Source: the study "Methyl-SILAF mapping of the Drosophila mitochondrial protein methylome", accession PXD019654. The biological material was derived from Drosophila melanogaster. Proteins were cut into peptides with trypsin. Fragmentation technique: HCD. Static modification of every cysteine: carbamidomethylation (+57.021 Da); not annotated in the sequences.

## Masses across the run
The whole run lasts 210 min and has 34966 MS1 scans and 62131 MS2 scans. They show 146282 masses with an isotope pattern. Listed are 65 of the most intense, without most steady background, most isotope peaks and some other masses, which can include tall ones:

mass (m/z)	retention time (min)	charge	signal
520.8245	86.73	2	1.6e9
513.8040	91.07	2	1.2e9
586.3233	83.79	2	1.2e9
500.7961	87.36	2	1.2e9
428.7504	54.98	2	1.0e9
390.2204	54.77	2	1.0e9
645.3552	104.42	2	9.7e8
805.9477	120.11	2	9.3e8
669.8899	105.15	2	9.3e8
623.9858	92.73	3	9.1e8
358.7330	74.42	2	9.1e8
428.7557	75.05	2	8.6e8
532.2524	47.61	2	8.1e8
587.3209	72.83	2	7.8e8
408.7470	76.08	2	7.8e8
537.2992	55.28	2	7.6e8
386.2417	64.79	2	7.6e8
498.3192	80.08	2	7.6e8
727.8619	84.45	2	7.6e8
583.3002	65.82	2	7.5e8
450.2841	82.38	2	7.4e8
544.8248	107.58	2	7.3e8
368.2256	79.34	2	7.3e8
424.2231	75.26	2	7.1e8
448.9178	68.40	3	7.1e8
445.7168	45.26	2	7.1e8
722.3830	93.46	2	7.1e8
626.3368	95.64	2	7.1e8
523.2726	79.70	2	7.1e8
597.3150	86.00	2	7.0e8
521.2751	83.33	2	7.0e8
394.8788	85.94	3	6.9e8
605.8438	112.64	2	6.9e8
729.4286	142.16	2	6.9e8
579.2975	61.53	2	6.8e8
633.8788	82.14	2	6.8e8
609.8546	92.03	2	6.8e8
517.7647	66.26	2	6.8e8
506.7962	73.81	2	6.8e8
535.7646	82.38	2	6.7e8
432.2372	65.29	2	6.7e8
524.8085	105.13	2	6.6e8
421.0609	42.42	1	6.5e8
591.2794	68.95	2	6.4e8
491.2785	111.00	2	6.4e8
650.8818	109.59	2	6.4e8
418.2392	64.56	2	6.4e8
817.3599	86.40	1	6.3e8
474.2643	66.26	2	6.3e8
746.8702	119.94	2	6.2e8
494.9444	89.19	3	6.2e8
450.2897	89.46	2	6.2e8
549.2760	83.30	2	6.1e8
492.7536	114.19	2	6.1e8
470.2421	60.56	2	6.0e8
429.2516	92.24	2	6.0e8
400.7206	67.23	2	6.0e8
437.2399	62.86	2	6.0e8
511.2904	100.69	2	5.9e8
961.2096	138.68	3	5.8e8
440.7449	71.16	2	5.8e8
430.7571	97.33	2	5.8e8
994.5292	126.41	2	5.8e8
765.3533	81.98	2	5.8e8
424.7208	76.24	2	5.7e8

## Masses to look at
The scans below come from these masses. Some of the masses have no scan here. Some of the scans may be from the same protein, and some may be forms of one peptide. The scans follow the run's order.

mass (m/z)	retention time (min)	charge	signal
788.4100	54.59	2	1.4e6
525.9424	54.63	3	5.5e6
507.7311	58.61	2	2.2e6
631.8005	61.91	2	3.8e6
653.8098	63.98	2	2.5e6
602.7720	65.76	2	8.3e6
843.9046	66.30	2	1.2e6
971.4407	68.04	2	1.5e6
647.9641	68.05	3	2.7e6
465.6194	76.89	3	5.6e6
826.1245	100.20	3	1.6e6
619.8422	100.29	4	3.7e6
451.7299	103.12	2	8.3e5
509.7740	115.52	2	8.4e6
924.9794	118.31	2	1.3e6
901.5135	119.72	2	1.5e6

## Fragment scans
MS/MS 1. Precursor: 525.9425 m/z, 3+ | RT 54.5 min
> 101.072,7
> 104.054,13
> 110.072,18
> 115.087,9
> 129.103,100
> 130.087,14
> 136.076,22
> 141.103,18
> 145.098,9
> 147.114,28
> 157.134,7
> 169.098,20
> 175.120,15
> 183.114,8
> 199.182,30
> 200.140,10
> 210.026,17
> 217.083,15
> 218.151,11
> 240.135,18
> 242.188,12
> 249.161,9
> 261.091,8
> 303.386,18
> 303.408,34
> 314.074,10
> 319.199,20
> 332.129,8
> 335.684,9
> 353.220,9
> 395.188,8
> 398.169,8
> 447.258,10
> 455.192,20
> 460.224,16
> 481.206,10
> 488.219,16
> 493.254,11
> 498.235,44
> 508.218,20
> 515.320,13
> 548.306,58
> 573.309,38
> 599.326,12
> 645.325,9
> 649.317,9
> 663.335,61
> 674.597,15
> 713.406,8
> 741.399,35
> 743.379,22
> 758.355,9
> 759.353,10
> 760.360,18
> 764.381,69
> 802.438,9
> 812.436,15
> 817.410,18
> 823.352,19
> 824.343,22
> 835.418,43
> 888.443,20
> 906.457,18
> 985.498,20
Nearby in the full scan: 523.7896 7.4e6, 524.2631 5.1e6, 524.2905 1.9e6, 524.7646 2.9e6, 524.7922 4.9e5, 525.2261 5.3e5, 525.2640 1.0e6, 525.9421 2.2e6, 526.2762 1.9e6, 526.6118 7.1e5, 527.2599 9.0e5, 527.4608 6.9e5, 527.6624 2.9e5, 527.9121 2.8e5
Ion assignments:
* 147.114 = y1 +K
* 218.151 = y2 +A
* 319.199 = y3 +T
* 447.258 = y4 +Q
* 548.306 = y5 +T
* 663.335 = y6 +D
* 764.381 = y7 +T
* 835.418 = y8 +A
* 906.457 = y9 +A
* 242.188 = b2 +LK
* 573.309 = b5 +EMA
* 335.684 = b6 2+ +P
* 741.399 = b7 +A
* 812.436 = b8 +A
* 129.103 = y1-H2O
* 130.087 = y1-NH3
* 200.140 = y2-H2O
* 645.325 = y6-H2O
* 817.410 = y8-H2O
* 888.443 = y9-H2O
* 985.498 = y10-H2O
* 493.254 = y10-H2O 2+
* 353.220 = b3-H2O
* 713.406 = a7
* 141.103 = internal AP-CO
* 169.098 = internal AP
* 217.083 = internal TD
* 240.135 = internal APA
* 261.091 = internal EM
* 332.129 = internal EMA
* 460.224 = internal KEMA
* 101.072 = imm(Q)
* 104.054 = imm(M)
Proposed sequence: LKEMAPAATDTQTAK
ID confidence: 0.99

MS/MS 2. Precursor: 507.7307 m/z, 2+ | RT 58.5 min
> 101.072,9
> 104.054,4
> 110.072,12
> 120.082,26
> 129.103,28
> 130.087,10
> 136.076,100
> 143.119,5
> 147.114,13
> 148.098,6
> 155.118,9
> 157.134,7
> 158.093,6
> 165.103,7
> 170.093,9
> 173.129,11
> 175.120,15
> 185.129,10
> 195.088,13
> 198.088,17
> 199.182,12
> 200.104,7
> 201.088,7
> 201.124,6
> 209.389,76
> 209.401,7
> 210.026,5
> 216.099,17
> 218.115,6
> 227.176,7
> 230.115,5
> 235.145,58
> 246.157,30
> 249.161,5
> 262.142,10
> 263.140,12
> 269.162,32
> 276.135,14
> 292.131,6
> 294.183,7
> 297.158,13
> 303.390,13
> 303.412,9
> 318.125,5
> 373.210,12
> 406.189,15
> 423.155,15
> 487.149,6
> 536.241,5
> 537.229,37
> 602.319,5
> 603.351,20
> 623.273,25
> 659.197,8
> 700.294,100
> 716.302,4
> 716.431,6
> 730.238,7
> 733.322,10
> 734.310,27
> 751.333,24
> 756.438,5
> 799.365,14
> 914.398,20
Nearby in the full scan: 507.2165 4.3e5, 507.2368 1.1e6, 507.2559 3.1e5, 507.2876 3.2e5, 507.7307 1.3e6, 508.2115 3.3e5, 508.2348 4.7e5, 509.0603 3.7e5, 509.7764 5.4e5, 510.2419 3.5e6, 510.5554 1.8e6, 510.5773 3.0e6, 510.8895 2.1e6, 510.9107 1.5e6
Ion assignments:
* 175.120 = y1 +R
* 406.189 = y3 +AC
* 537.229 = y4 +M
* 700.294 = y5 +Y
* 799.365 = y6 +V
* 216.099 = b3 +GGT
* 158.093 = y1-NH3
* 318.125 = y2-NH3
* 198.088 = b3-H2O
* 297.158 = b4-H2O
* 104.054 = imm(M)
* 136.076 = imm(Y)
Proposed sequence: GGTVYMACR
ID confidence: 0.99

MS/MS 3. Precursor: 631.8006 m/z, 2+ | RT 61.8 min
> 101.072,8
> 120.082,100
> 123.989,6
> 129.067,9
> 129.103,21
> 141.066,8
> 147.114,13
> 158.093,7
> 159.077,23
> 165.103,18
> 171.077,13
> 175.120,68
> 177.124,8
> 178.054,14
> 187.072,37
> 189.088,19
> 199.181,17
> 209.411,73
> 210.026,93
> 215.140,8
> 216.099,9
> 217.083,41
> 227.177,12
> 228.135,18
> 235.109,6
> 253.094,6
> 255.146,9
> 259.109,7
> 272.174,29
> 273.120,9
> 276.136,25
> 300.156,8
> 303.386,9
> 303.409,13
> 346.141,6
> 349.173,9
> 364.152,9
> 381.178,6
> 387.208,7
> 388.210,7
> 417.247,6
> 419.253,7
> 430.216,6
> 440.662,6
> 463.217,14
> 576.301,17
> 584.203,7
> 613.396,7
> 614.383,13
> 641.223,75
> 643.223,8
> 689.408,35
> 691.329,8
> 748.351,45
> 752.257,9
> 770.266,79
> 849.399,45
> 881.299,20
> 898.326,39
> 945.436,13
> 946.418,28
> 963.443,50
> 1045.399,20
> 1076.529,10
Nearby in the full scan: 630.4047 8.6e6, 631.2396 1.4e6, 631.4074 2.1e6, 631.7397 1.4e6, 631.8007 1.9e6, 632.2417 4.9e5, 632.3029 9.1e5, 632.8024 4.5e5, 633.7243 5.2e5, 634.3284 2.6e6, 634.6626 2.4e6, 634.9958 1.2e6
Ion assignments:
* 147.114 = y1 +K
* 349.173 = y3 +SD
* 463.217 = y4 +N
* 576.301 = y5 +L
* 691.329 = y6 +D
* 748.351 = y7 +G
* 849.399 = y8 +T
* 963.443 = y9 +N
* 1076.529 = y10 +I
* 187.072 = b2 +GE
* 300.156 = b3 +I
* 129.103 = y1-H2O
* 945.436 = y9-H2O
* 946.418 = y9-NH3
* 159.077 = a2
* 273.120 = internal NTG
Proposed sequence: GEINTGDLNSDK
ID confidence: 0.99

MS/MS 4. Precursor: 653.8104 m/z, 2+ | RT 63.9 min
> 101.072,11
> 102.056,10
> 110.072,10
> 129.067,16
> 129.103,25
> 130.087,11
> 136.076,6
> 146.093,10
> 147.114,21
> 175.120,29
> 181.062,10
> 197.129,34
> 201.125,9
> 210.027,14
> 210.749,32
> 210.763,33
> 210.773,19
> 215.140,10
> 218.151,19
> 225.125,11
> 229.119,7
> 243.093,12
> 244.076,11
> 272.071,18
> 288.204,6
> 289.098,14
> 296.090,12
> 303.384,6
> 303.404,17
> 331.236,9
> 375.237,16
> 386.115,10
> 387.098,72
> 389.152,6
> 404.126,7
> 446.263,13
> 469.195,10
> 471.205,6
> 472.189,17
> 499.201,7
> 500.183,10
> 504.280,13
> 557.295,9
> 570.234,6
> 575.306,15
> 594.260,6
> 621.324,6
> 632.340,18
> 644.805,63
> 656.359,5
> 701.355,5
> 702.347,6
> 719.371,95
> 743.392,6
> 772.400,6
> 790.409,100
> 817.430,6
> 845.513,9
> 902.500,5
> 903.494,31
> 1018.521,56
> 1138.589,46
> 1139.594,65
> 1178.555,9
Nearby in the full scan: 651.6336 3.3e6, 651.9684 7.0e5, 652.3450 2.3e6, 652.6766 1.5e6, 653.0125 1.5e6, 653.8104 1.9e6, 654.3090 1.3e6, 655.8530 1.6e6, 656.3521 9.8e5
Ion assignments:
* 175.120 = y1 +R
* 288.204 = y2 +I
* 375.237 = y3 +S
* 504.280 = y4 +E
* 632.340 = y5 +Q
* 719.371 = y6 +S
* 790.409 = y7 +A
* 903.494 = y8 +L
* 1018.521 = y9 +D
* 1178.555 = y10 +C
* 289.098 = b2 +QC
* 404.126 = b3 +D
* 701.355 = y6-H2O
* 702.347 = y6-NH3
* 772.400 = y7-H2O
* 272.071 = b2-NH3
* 386.115 = b3-H2O
* 387.098 = b3-NH3
* 499.201 = b4-H2O
* 500.183 = b4-NH3
* 570.234 = b5-H2O
* 101.072 = a1
* 644.805 = prec-H2O 2+
* 201.125 = internal SI
* 229.119 = internal DL
* 389.152 = internal CDL
* 102.056 = imm(E)
Proposed sequence: QCDLASQESIR
ID confidence: 0.99

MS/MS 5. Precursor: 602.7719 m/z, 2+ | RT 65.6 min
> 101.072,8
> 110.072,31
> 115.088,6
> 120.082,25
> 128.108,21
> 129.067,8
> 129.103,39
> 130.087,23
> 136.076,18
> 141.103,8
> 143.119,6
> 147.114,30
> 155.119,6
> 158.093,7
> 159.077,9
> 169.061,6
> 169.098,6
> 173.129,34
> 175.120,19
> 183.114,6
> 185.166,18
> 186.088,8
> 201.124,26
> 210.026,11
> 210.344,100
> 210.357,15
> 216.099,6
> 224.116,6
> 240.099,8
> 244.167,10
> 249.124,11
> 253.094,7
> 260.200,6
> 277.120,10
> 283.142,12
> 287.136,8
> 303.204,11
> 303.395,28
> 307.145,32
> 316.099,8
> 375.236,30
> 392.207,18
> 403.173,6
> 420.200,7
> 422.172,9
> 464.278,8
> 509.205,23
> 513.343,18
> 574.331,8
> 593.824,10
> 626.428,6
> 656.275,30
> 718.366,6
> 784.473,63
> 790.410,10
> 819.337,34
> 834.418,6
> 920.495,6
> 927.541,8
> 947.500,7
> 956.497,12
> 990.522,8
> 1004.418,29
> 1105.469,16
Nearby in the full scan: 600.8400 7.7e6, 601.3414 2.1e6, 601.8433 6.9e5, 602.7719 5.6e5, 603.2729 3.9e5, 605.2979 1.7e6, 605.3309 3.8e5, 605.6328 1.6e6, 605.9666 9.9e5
Ion assignments:
* 147.114 = y1 +K
* 307.145 = y2 +C
* 422.172 = y3 +D
* 509.205 = y4 +S
* 656.275 = y5 +F
* 819.337 = y6 +Y
* 1004.418 = y8 +GQ
* 1105.469 = y9 +T
* 201.124 = b2 +VT
* 129.103 = y1-H2O
* 130.087 = y1-NH3
* 183.114 = b2-H2O
* 173.129 = a2
* 287.136 = internal TGQ
* 101.072 = imm(Q)
* 120.082 = imm(F)
* 136.076 = imm(Y)
Proposed sequence: VTGQYFSDCK
ID confidence: 0.99

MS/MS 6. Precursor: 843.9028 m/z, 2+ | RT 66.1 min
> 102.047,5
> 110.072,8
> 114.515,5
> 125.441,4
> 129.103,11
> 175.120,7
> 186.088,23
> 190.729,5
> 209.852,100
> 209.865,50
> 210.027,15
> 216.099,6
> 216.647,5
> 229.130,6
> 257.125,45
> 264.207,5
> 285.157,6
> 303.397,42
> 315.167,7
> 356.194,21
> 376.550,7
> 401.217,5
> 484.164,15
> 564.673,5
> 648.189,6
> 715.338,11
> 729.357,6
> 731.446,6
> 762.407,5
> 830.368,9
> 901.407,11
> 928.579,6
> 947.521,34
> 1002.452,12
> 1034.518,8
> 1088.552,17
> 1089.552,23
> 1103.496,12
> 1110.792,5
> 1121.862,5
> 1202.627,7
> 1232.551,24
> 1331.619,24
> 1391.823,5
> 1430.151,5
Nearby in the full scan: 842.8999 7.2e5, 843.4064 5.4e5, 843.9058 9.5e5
Ion assignments:
* 175.120 = y1 +R
* 401.217 = y3 +PE
* 715.338 = y6 +AEN
* 830.368 = y7 +D
* 901.407 = y8 +A
* 1002.452 = y9 +T
* 1103.496 = y10 +T
* 1232.551 = y11 +E
* 1331.619 = y12 +V
* 186.088 = b2 +NA
* 257.125 = b3 +A
* 356.194 = b4 +V
* 229.130 = a3
Proposed sequence: NAAVVETTADAENPER
ID confidence: 0.99

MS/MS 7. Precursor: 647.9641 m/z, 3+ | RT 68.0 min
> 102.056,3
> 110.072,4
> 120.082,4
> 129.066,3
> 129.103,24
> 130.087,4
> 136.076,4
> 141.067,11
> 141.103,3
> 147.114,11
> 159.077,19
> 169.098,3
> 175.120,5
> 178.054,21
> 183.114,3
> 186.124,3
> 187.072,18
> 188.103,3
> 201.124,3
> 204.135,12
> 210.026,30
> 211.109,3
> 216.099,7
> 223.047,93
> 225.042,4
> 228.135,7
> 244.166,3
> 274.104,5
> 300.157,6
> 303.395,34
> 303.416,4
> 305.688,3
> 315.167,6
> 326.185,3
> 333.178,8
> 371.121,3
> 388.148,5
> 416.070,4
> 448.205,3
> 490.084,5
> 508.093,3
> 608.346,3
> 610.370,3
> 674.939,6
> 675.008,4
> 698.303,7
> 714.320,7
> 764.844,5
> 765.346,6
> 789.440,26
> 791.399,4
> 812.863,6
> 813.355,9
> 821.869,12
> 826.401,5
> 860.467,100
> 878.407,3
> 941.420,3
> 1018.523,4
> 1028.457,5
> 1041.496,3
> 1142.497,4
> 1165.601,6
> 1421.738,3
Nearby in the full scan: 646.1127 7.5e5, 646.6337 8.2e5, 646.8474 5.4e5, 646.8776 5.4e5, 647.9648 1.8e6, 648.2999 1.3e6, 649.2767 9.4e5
Against scan 3, this peptide measures about 679.28 Da heavier. The peaks in common include scan 3's b2, b3 and y1. Moved by the same mass: that scan's y3 to 1028.457 (y9 here), y4 to 1142.497 (y10 here).
Ion assignments:
* 147.114 = y1 +K
* 204.135 = y2 +G
* 333.178 = y3 +E
* 448.205 = y4 +D
* 698.303 = y6 +SY
* 826.401 = y7 +K
* 941.420 = y8 +D
* 1028.457 = y9 +S
* 1142.497 = y10 +N
* 714.320 = y13 2+ +GDL
* 764.844 = y14 2+ +T
* 821.869 = y15 2+ +N
* 878.407 = y16 2+ +I
* 187.072 = b2 +GE
* 300.157 = b3 +I
* 129.103 = y1-H2O
* 130.087 = y1-NH3
* 186.124 = y2-H2O
* 315.167 = y3-H2O
* 812.863 = y15-H2O 2+
* 813.355 = y15-NH3 2+
* 159.077 = a2
* 274.104 = internal TGD
* 388.148 = internal NTGD
* 102.056 = imm(E)
* 136.076 = imm(Y)
* 765.346 = y14 2+ 13C
Proposed sequence: GEINTGDLNSDKSYDEGK
ID confidence: 0.99

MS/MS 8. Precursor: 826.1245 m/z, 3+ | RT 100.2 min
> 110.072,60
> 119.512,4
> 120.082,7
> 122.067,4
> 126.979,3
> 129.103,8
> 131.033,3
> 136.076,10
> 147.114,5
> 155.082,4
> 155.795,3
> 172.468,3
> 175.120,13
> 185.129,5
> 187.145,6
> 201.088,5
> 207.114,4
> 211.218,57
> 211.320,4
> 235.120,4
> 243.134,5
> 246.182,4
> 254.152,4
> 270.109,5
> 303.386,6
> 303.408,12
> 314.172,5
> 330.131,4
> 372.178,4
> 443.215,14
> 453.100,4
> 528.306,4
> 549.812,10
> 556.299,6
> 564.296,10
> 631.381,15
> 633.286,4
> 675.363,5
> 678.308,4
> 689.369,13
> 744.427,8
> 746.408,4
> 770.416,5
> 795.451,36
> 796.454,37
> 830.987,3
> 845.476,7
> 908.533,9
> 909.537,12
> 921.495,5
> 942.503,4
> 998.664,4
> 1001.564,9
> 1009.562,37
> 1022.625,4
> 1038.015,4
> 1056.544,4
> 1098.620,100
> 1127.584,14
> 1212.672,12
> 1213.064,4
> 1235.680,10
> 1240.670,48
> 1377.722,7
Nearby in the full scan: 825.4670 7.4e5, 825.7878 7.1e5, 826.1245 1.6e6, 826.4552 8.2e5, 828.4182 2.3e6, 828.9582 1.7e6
Ion assignments:
* 175.120 = y1 +R
* 631.381 = y5
* 746.408 = y6 +D
* 845.476 = y7 +V
* 1001.564 = y9 +GV
* 1098.620 = y10 +P
* 549.812 = y10 2+
* 1235.680 = y11 +H
* 770.416 = b7
* 942.503 = b9 +TA
* 1056.544 = b10 +N
* 1127.584 = b11 +A
* 564.296 = b11 2+
* 1240.670 = b12 +L
* 1377.722 = b13 +H
* 689.369 = b13 2+
* 1212.672 = a12
* 155.082 = internal PG
* 185.129 = internal AL
* 235.120 = internal HP
* 243.134 = internal LE
* 254.152 = internal PGV
* 314.172 = internal VVD
* 110.072 = imm(H)
Proposed sequence: RLEGTNVTANALHPGVVDTEIIR at M+1
ID confidence: 0.99

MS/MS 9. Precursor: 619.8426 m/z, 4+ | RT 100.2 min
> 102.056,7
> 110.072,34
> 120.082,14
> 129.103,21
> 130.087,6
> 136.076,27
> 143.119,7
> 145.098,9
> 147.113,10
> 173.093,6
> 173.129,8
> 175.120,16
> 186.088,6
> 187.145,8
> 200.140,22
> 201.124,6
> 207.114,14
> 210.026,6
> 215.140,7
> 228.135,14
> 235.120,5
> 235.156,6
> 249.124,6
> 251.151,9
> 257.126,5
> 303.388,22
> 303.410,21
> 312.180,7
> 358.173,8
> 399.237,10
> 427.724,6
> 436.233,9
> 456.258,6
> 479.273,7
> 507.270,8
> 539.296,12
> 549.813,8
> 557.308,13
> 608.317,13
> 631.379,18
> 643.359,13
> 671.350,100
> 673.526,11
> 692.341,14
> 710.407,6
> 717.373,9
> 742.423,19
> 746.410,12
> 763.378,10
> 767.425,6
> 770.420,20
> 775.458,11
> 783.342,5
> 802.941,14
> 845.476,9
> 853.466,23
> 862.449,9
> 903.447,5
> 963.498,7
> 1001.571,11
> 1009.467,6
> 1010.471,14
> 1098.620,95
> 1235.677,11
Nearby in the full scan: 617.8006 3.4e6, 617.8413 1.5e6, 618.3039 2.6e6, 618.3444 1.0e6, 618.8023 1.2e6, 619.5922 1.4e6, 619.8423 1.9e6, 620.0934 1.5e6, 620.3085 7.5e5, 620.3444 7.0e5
Ion assignments:
* 175.120 = y1 +R
* 631.379 = y5
* 746.410 = y6 +D
* 845.476 = y7 +V
* 1001.571 = y9 +GV
* 1098.620 = y10 +P
* 549.813 = y10 2+
* 1235.677 = y11 +H
* 710.407 = y13 2+ +AL
* 767.425 = y14 2+ +N
* 802.941 = y15 2+ +A
* 853.466 = y16 2+ +T
* 399.237 = b3 +RLE
* 456.258 = b4 +G
* 557.308 = b5 +T
* 671.350 = b6 +N
* 770.420 = b7 +V
* 436.233 = b8 2+ +T
* 539.296 = b5-H2O
* 427.724 = b8-NH3 2+
* 643.359 = a6
* 742.423 = a7
* 145.098 = internal TA-CO
* 173.093 = internal TA
* 173.129 = internal VT-CO
* 186.088 = internal AN
* 201.124 = internal VT
* 235.120 = internal HP
* 251.151 = internal LH
* 257.126 = internal ANA
* 358.173 = internal TANA
* 102.056 = imm(E)
* 110.072 = imm(H)
Proposed sequence: RLEGTNVTANALHPGVVDTEIIR at M+1
ID confidence: 0.99

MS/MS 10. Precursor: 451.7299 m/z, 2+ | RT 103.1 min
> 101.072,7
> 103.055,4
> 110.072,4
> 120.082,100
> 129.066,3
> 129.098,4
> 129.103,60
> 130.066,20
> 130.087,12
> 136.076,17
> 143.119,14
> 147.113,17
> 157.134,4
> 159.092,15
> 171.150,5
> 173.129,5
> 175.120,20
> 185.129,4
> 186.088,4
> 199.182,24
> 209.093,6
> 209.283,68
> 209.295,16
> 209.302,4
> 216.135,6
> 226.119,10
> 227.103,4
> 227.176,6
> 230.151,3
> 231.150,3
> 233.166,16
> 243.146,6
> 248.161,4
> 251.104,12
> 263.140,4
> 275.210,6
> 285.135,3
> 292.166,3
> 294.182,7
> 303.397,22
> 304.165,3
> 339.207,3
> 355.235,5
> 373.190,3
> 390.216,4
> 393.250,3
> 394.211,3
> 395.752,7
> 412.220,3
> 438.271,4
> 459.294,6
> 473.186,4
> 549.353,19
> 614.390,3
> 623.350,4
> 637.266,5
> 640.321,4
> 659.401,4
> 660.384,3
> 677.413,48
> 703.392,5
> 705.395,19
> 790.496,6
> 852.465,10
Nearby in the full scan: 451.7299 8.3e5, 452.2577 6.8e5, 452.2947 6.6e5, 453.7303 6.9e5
Ion assignments: -
Proposed sequence: unidentified

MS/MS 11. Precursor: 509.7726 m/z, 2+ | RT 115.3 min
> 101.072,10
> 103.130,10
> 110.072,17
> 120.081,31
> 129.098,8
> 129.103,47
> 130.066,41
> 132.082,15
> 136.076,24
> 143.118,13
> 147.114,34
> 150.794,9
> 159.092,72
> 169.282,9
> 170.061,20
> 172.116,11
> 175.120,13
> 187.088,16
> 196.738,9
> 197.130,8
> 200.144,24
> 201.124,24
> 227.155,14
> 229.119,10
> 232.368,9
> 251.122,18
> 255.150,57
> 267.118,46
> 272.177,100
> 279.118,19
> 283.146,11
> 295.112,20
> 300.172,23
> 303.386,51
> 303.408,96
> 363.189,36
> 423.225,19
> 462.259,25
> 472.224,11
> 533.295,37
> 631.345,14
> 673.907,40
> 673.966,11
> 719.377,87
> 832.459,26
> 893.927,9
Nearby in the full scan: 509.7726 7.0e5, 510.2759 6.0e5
Ion assignments:
* 147.114 = y1 +K
* 363.189 = y3 +SE
* 462.259 = y4 +V
* 533.295 = y5 +A
* 719.377 = y6 +W
* 832.459 = y7 +L
* 300.172 = b2 +WL
* 129.103 = y1-H2O
* 272.177 = a2
* 159.092 = imm(W)
Proposed sequence: WLWAVSEK
ID confidence: 0.99

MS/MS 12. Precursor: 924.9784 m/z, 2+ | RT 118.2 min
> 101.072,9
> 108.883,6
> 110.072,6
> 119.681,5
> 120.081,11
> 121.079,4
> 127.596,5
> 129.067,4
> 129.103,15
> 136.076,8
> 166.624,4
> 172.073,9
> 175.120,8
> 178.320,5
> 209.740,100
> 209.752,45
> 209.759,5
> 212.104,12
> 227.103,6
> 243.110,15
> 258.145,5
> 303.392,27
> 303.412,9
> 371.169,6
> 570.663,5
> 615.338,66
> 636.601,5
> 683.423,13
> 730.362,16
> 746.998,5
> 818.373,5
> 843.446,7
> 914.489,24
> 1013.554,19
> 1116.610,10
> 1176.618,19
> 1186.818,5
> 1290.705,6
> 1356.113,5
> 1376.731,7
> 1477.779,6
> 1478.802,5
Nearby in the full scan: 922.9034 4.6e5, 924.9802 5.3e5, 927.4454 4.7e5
Ion assignments:
* 615.338 = y5
* 730.362 = y6 +D
* 843.446 = y7 +L
* 914.489 = y8 +A
* 1013.554 = y9 +V
* 1176.618 = y10 +Y
* 1376.731 = y12 +SL
* 1477.779 = y13 +T
* 172.073 = b2 +NG
* 243.110 = b3 +A
* 371.169 = b4 +Q
* 129.103 = y1-H2O
* 258.145 = y2-H2O
* 818.373 = b8-NH3
* 101.072 = imm(Q)
* 136.076 = imm(Y)
Proposed sequence: NGAQTSLYVALDPELEK at M+1
ID confidence: 0.99

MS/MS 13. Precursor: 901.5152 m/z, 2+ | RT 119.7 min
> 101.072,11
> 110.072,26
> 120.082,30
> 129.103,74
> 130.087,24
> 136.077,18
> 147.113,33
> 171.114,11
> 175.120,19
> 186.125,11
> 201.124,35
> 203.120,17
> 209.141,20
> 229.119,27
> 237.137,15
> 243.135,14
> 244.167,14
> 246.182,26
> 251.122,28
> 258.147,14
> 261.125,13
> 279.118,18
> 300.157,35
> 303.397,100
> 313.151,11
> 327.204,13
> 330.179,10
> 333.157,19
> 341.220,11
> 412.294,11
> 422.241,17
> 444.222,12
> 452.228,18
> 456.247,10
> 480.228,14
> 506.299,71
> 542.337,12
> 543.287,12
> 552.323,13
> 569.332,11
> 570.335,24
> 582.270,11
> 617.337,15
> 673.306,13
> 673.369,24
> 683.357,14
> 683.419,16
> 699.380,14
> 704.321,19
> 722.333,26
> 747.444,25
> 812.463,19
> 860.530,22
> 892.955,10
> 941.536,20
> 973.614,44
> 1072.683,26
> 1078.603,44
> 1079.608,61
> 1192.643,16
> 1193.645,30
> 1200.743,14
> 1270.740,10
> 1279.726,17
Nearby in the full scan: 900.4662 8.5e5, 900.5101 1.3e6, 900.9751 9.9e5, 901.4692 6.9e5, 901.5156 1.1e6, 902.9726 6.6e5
Ion assignments:
* 147.113 = y1 +K
* 246.182 = y2 +V
* 506.299 = y4 +PY
* 747.444 = y6 +LQ
* 860.530 = y7 +I
* 973.614 = y8 +L
* 1072.683 = y9 +V
* 1200.743 = y10 +Q
* 229.119 = b2 +DI
* 300.157 = b3 +A
* 129.103 = y1-H2O
* 130.087 = y1-NH3
* 617.337 = y5-NH3
* 201.124 = a2
* 341.220 = internal QVL
* 101.072 = imm(Q)
* 136.077 = imm(Y)
Proposed sequence: DIASSQQVLILQPYVK
ID confidence: 0.99

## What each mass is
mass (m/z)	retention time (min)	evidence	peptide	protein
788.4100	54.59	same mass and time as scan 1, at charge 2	LKEMAPAATDTQTAK	NADP-retinol dehydrogenase (Q7JUS1)
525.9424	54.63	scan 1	LKEMAPAATDTQTAK	NADP-retinol dehydrogenase (Q7JUS1)
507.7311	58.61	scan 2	GGTVYMACR	NADP-retinol dehydrogenase (Q7JUS1)
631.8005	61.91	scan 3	GEINTGDLNSDK	NADP-retinol dehydrogenase (Q7JUS1)
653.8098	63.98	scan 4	QCDLASQESIR	NADP-retinol dehydrogenase (Q7JUS1)
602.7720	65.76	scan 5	VTGQYFSDCK	NADP-retinol dehydrogenase (Q7JUS1)
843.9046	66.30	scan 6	NAAVVETTADAENPER	RE67480p (Q8SYD1)
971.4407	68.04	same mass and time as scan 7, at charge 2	GEINTGDLNSDKSYDEGK	NADP-retinol dehydrogenase (Q7JUS1)
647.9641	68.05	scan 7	GEINTGDLNSDKSYDEGK	NADP-retinol dehydrogenase (Q7JUS1)
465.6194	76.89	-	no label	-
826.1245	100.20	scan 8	RLEGTNVTANALHPGVVDTEIIR at M+1	NADP-retinol dehydrogenase (Q7JUS1)
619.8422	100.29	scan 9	RLEGTNVTANALHPGVVDTEIIR at M+1	NADP-retinol dehydrogenase (Q7JUS1)
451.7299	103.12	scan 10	no label	-
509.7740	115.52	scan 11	WLWAVSEK	NADP-retinol dehydrogenase (Q7JUS1)
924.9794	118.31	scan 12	NGAQTSLYVALDPELEK at M+1	NADP-retinol dehydrogenase (Q7JUS1)
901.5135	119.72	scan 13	DIASSQQVLILQPYVK	RE67480p (Q8SYD1)

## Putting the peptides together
- Scans 1, 2, 3, 4, 5, 7, 8, 9, 11 and 12: 9 peptides of NADP-retinol dehydrogenase (CG30491;CG30495, Q7JUS1). These scans cover residues 69-77, 102-112, 187-204, 223-245 and 272-321 of its 331 residues.
- Scans 6 and 13: 2 peptides of RE67480p (CG5116, Q8SYD1). These scans cover residues 94-109 and 490-505 of its 526 residues.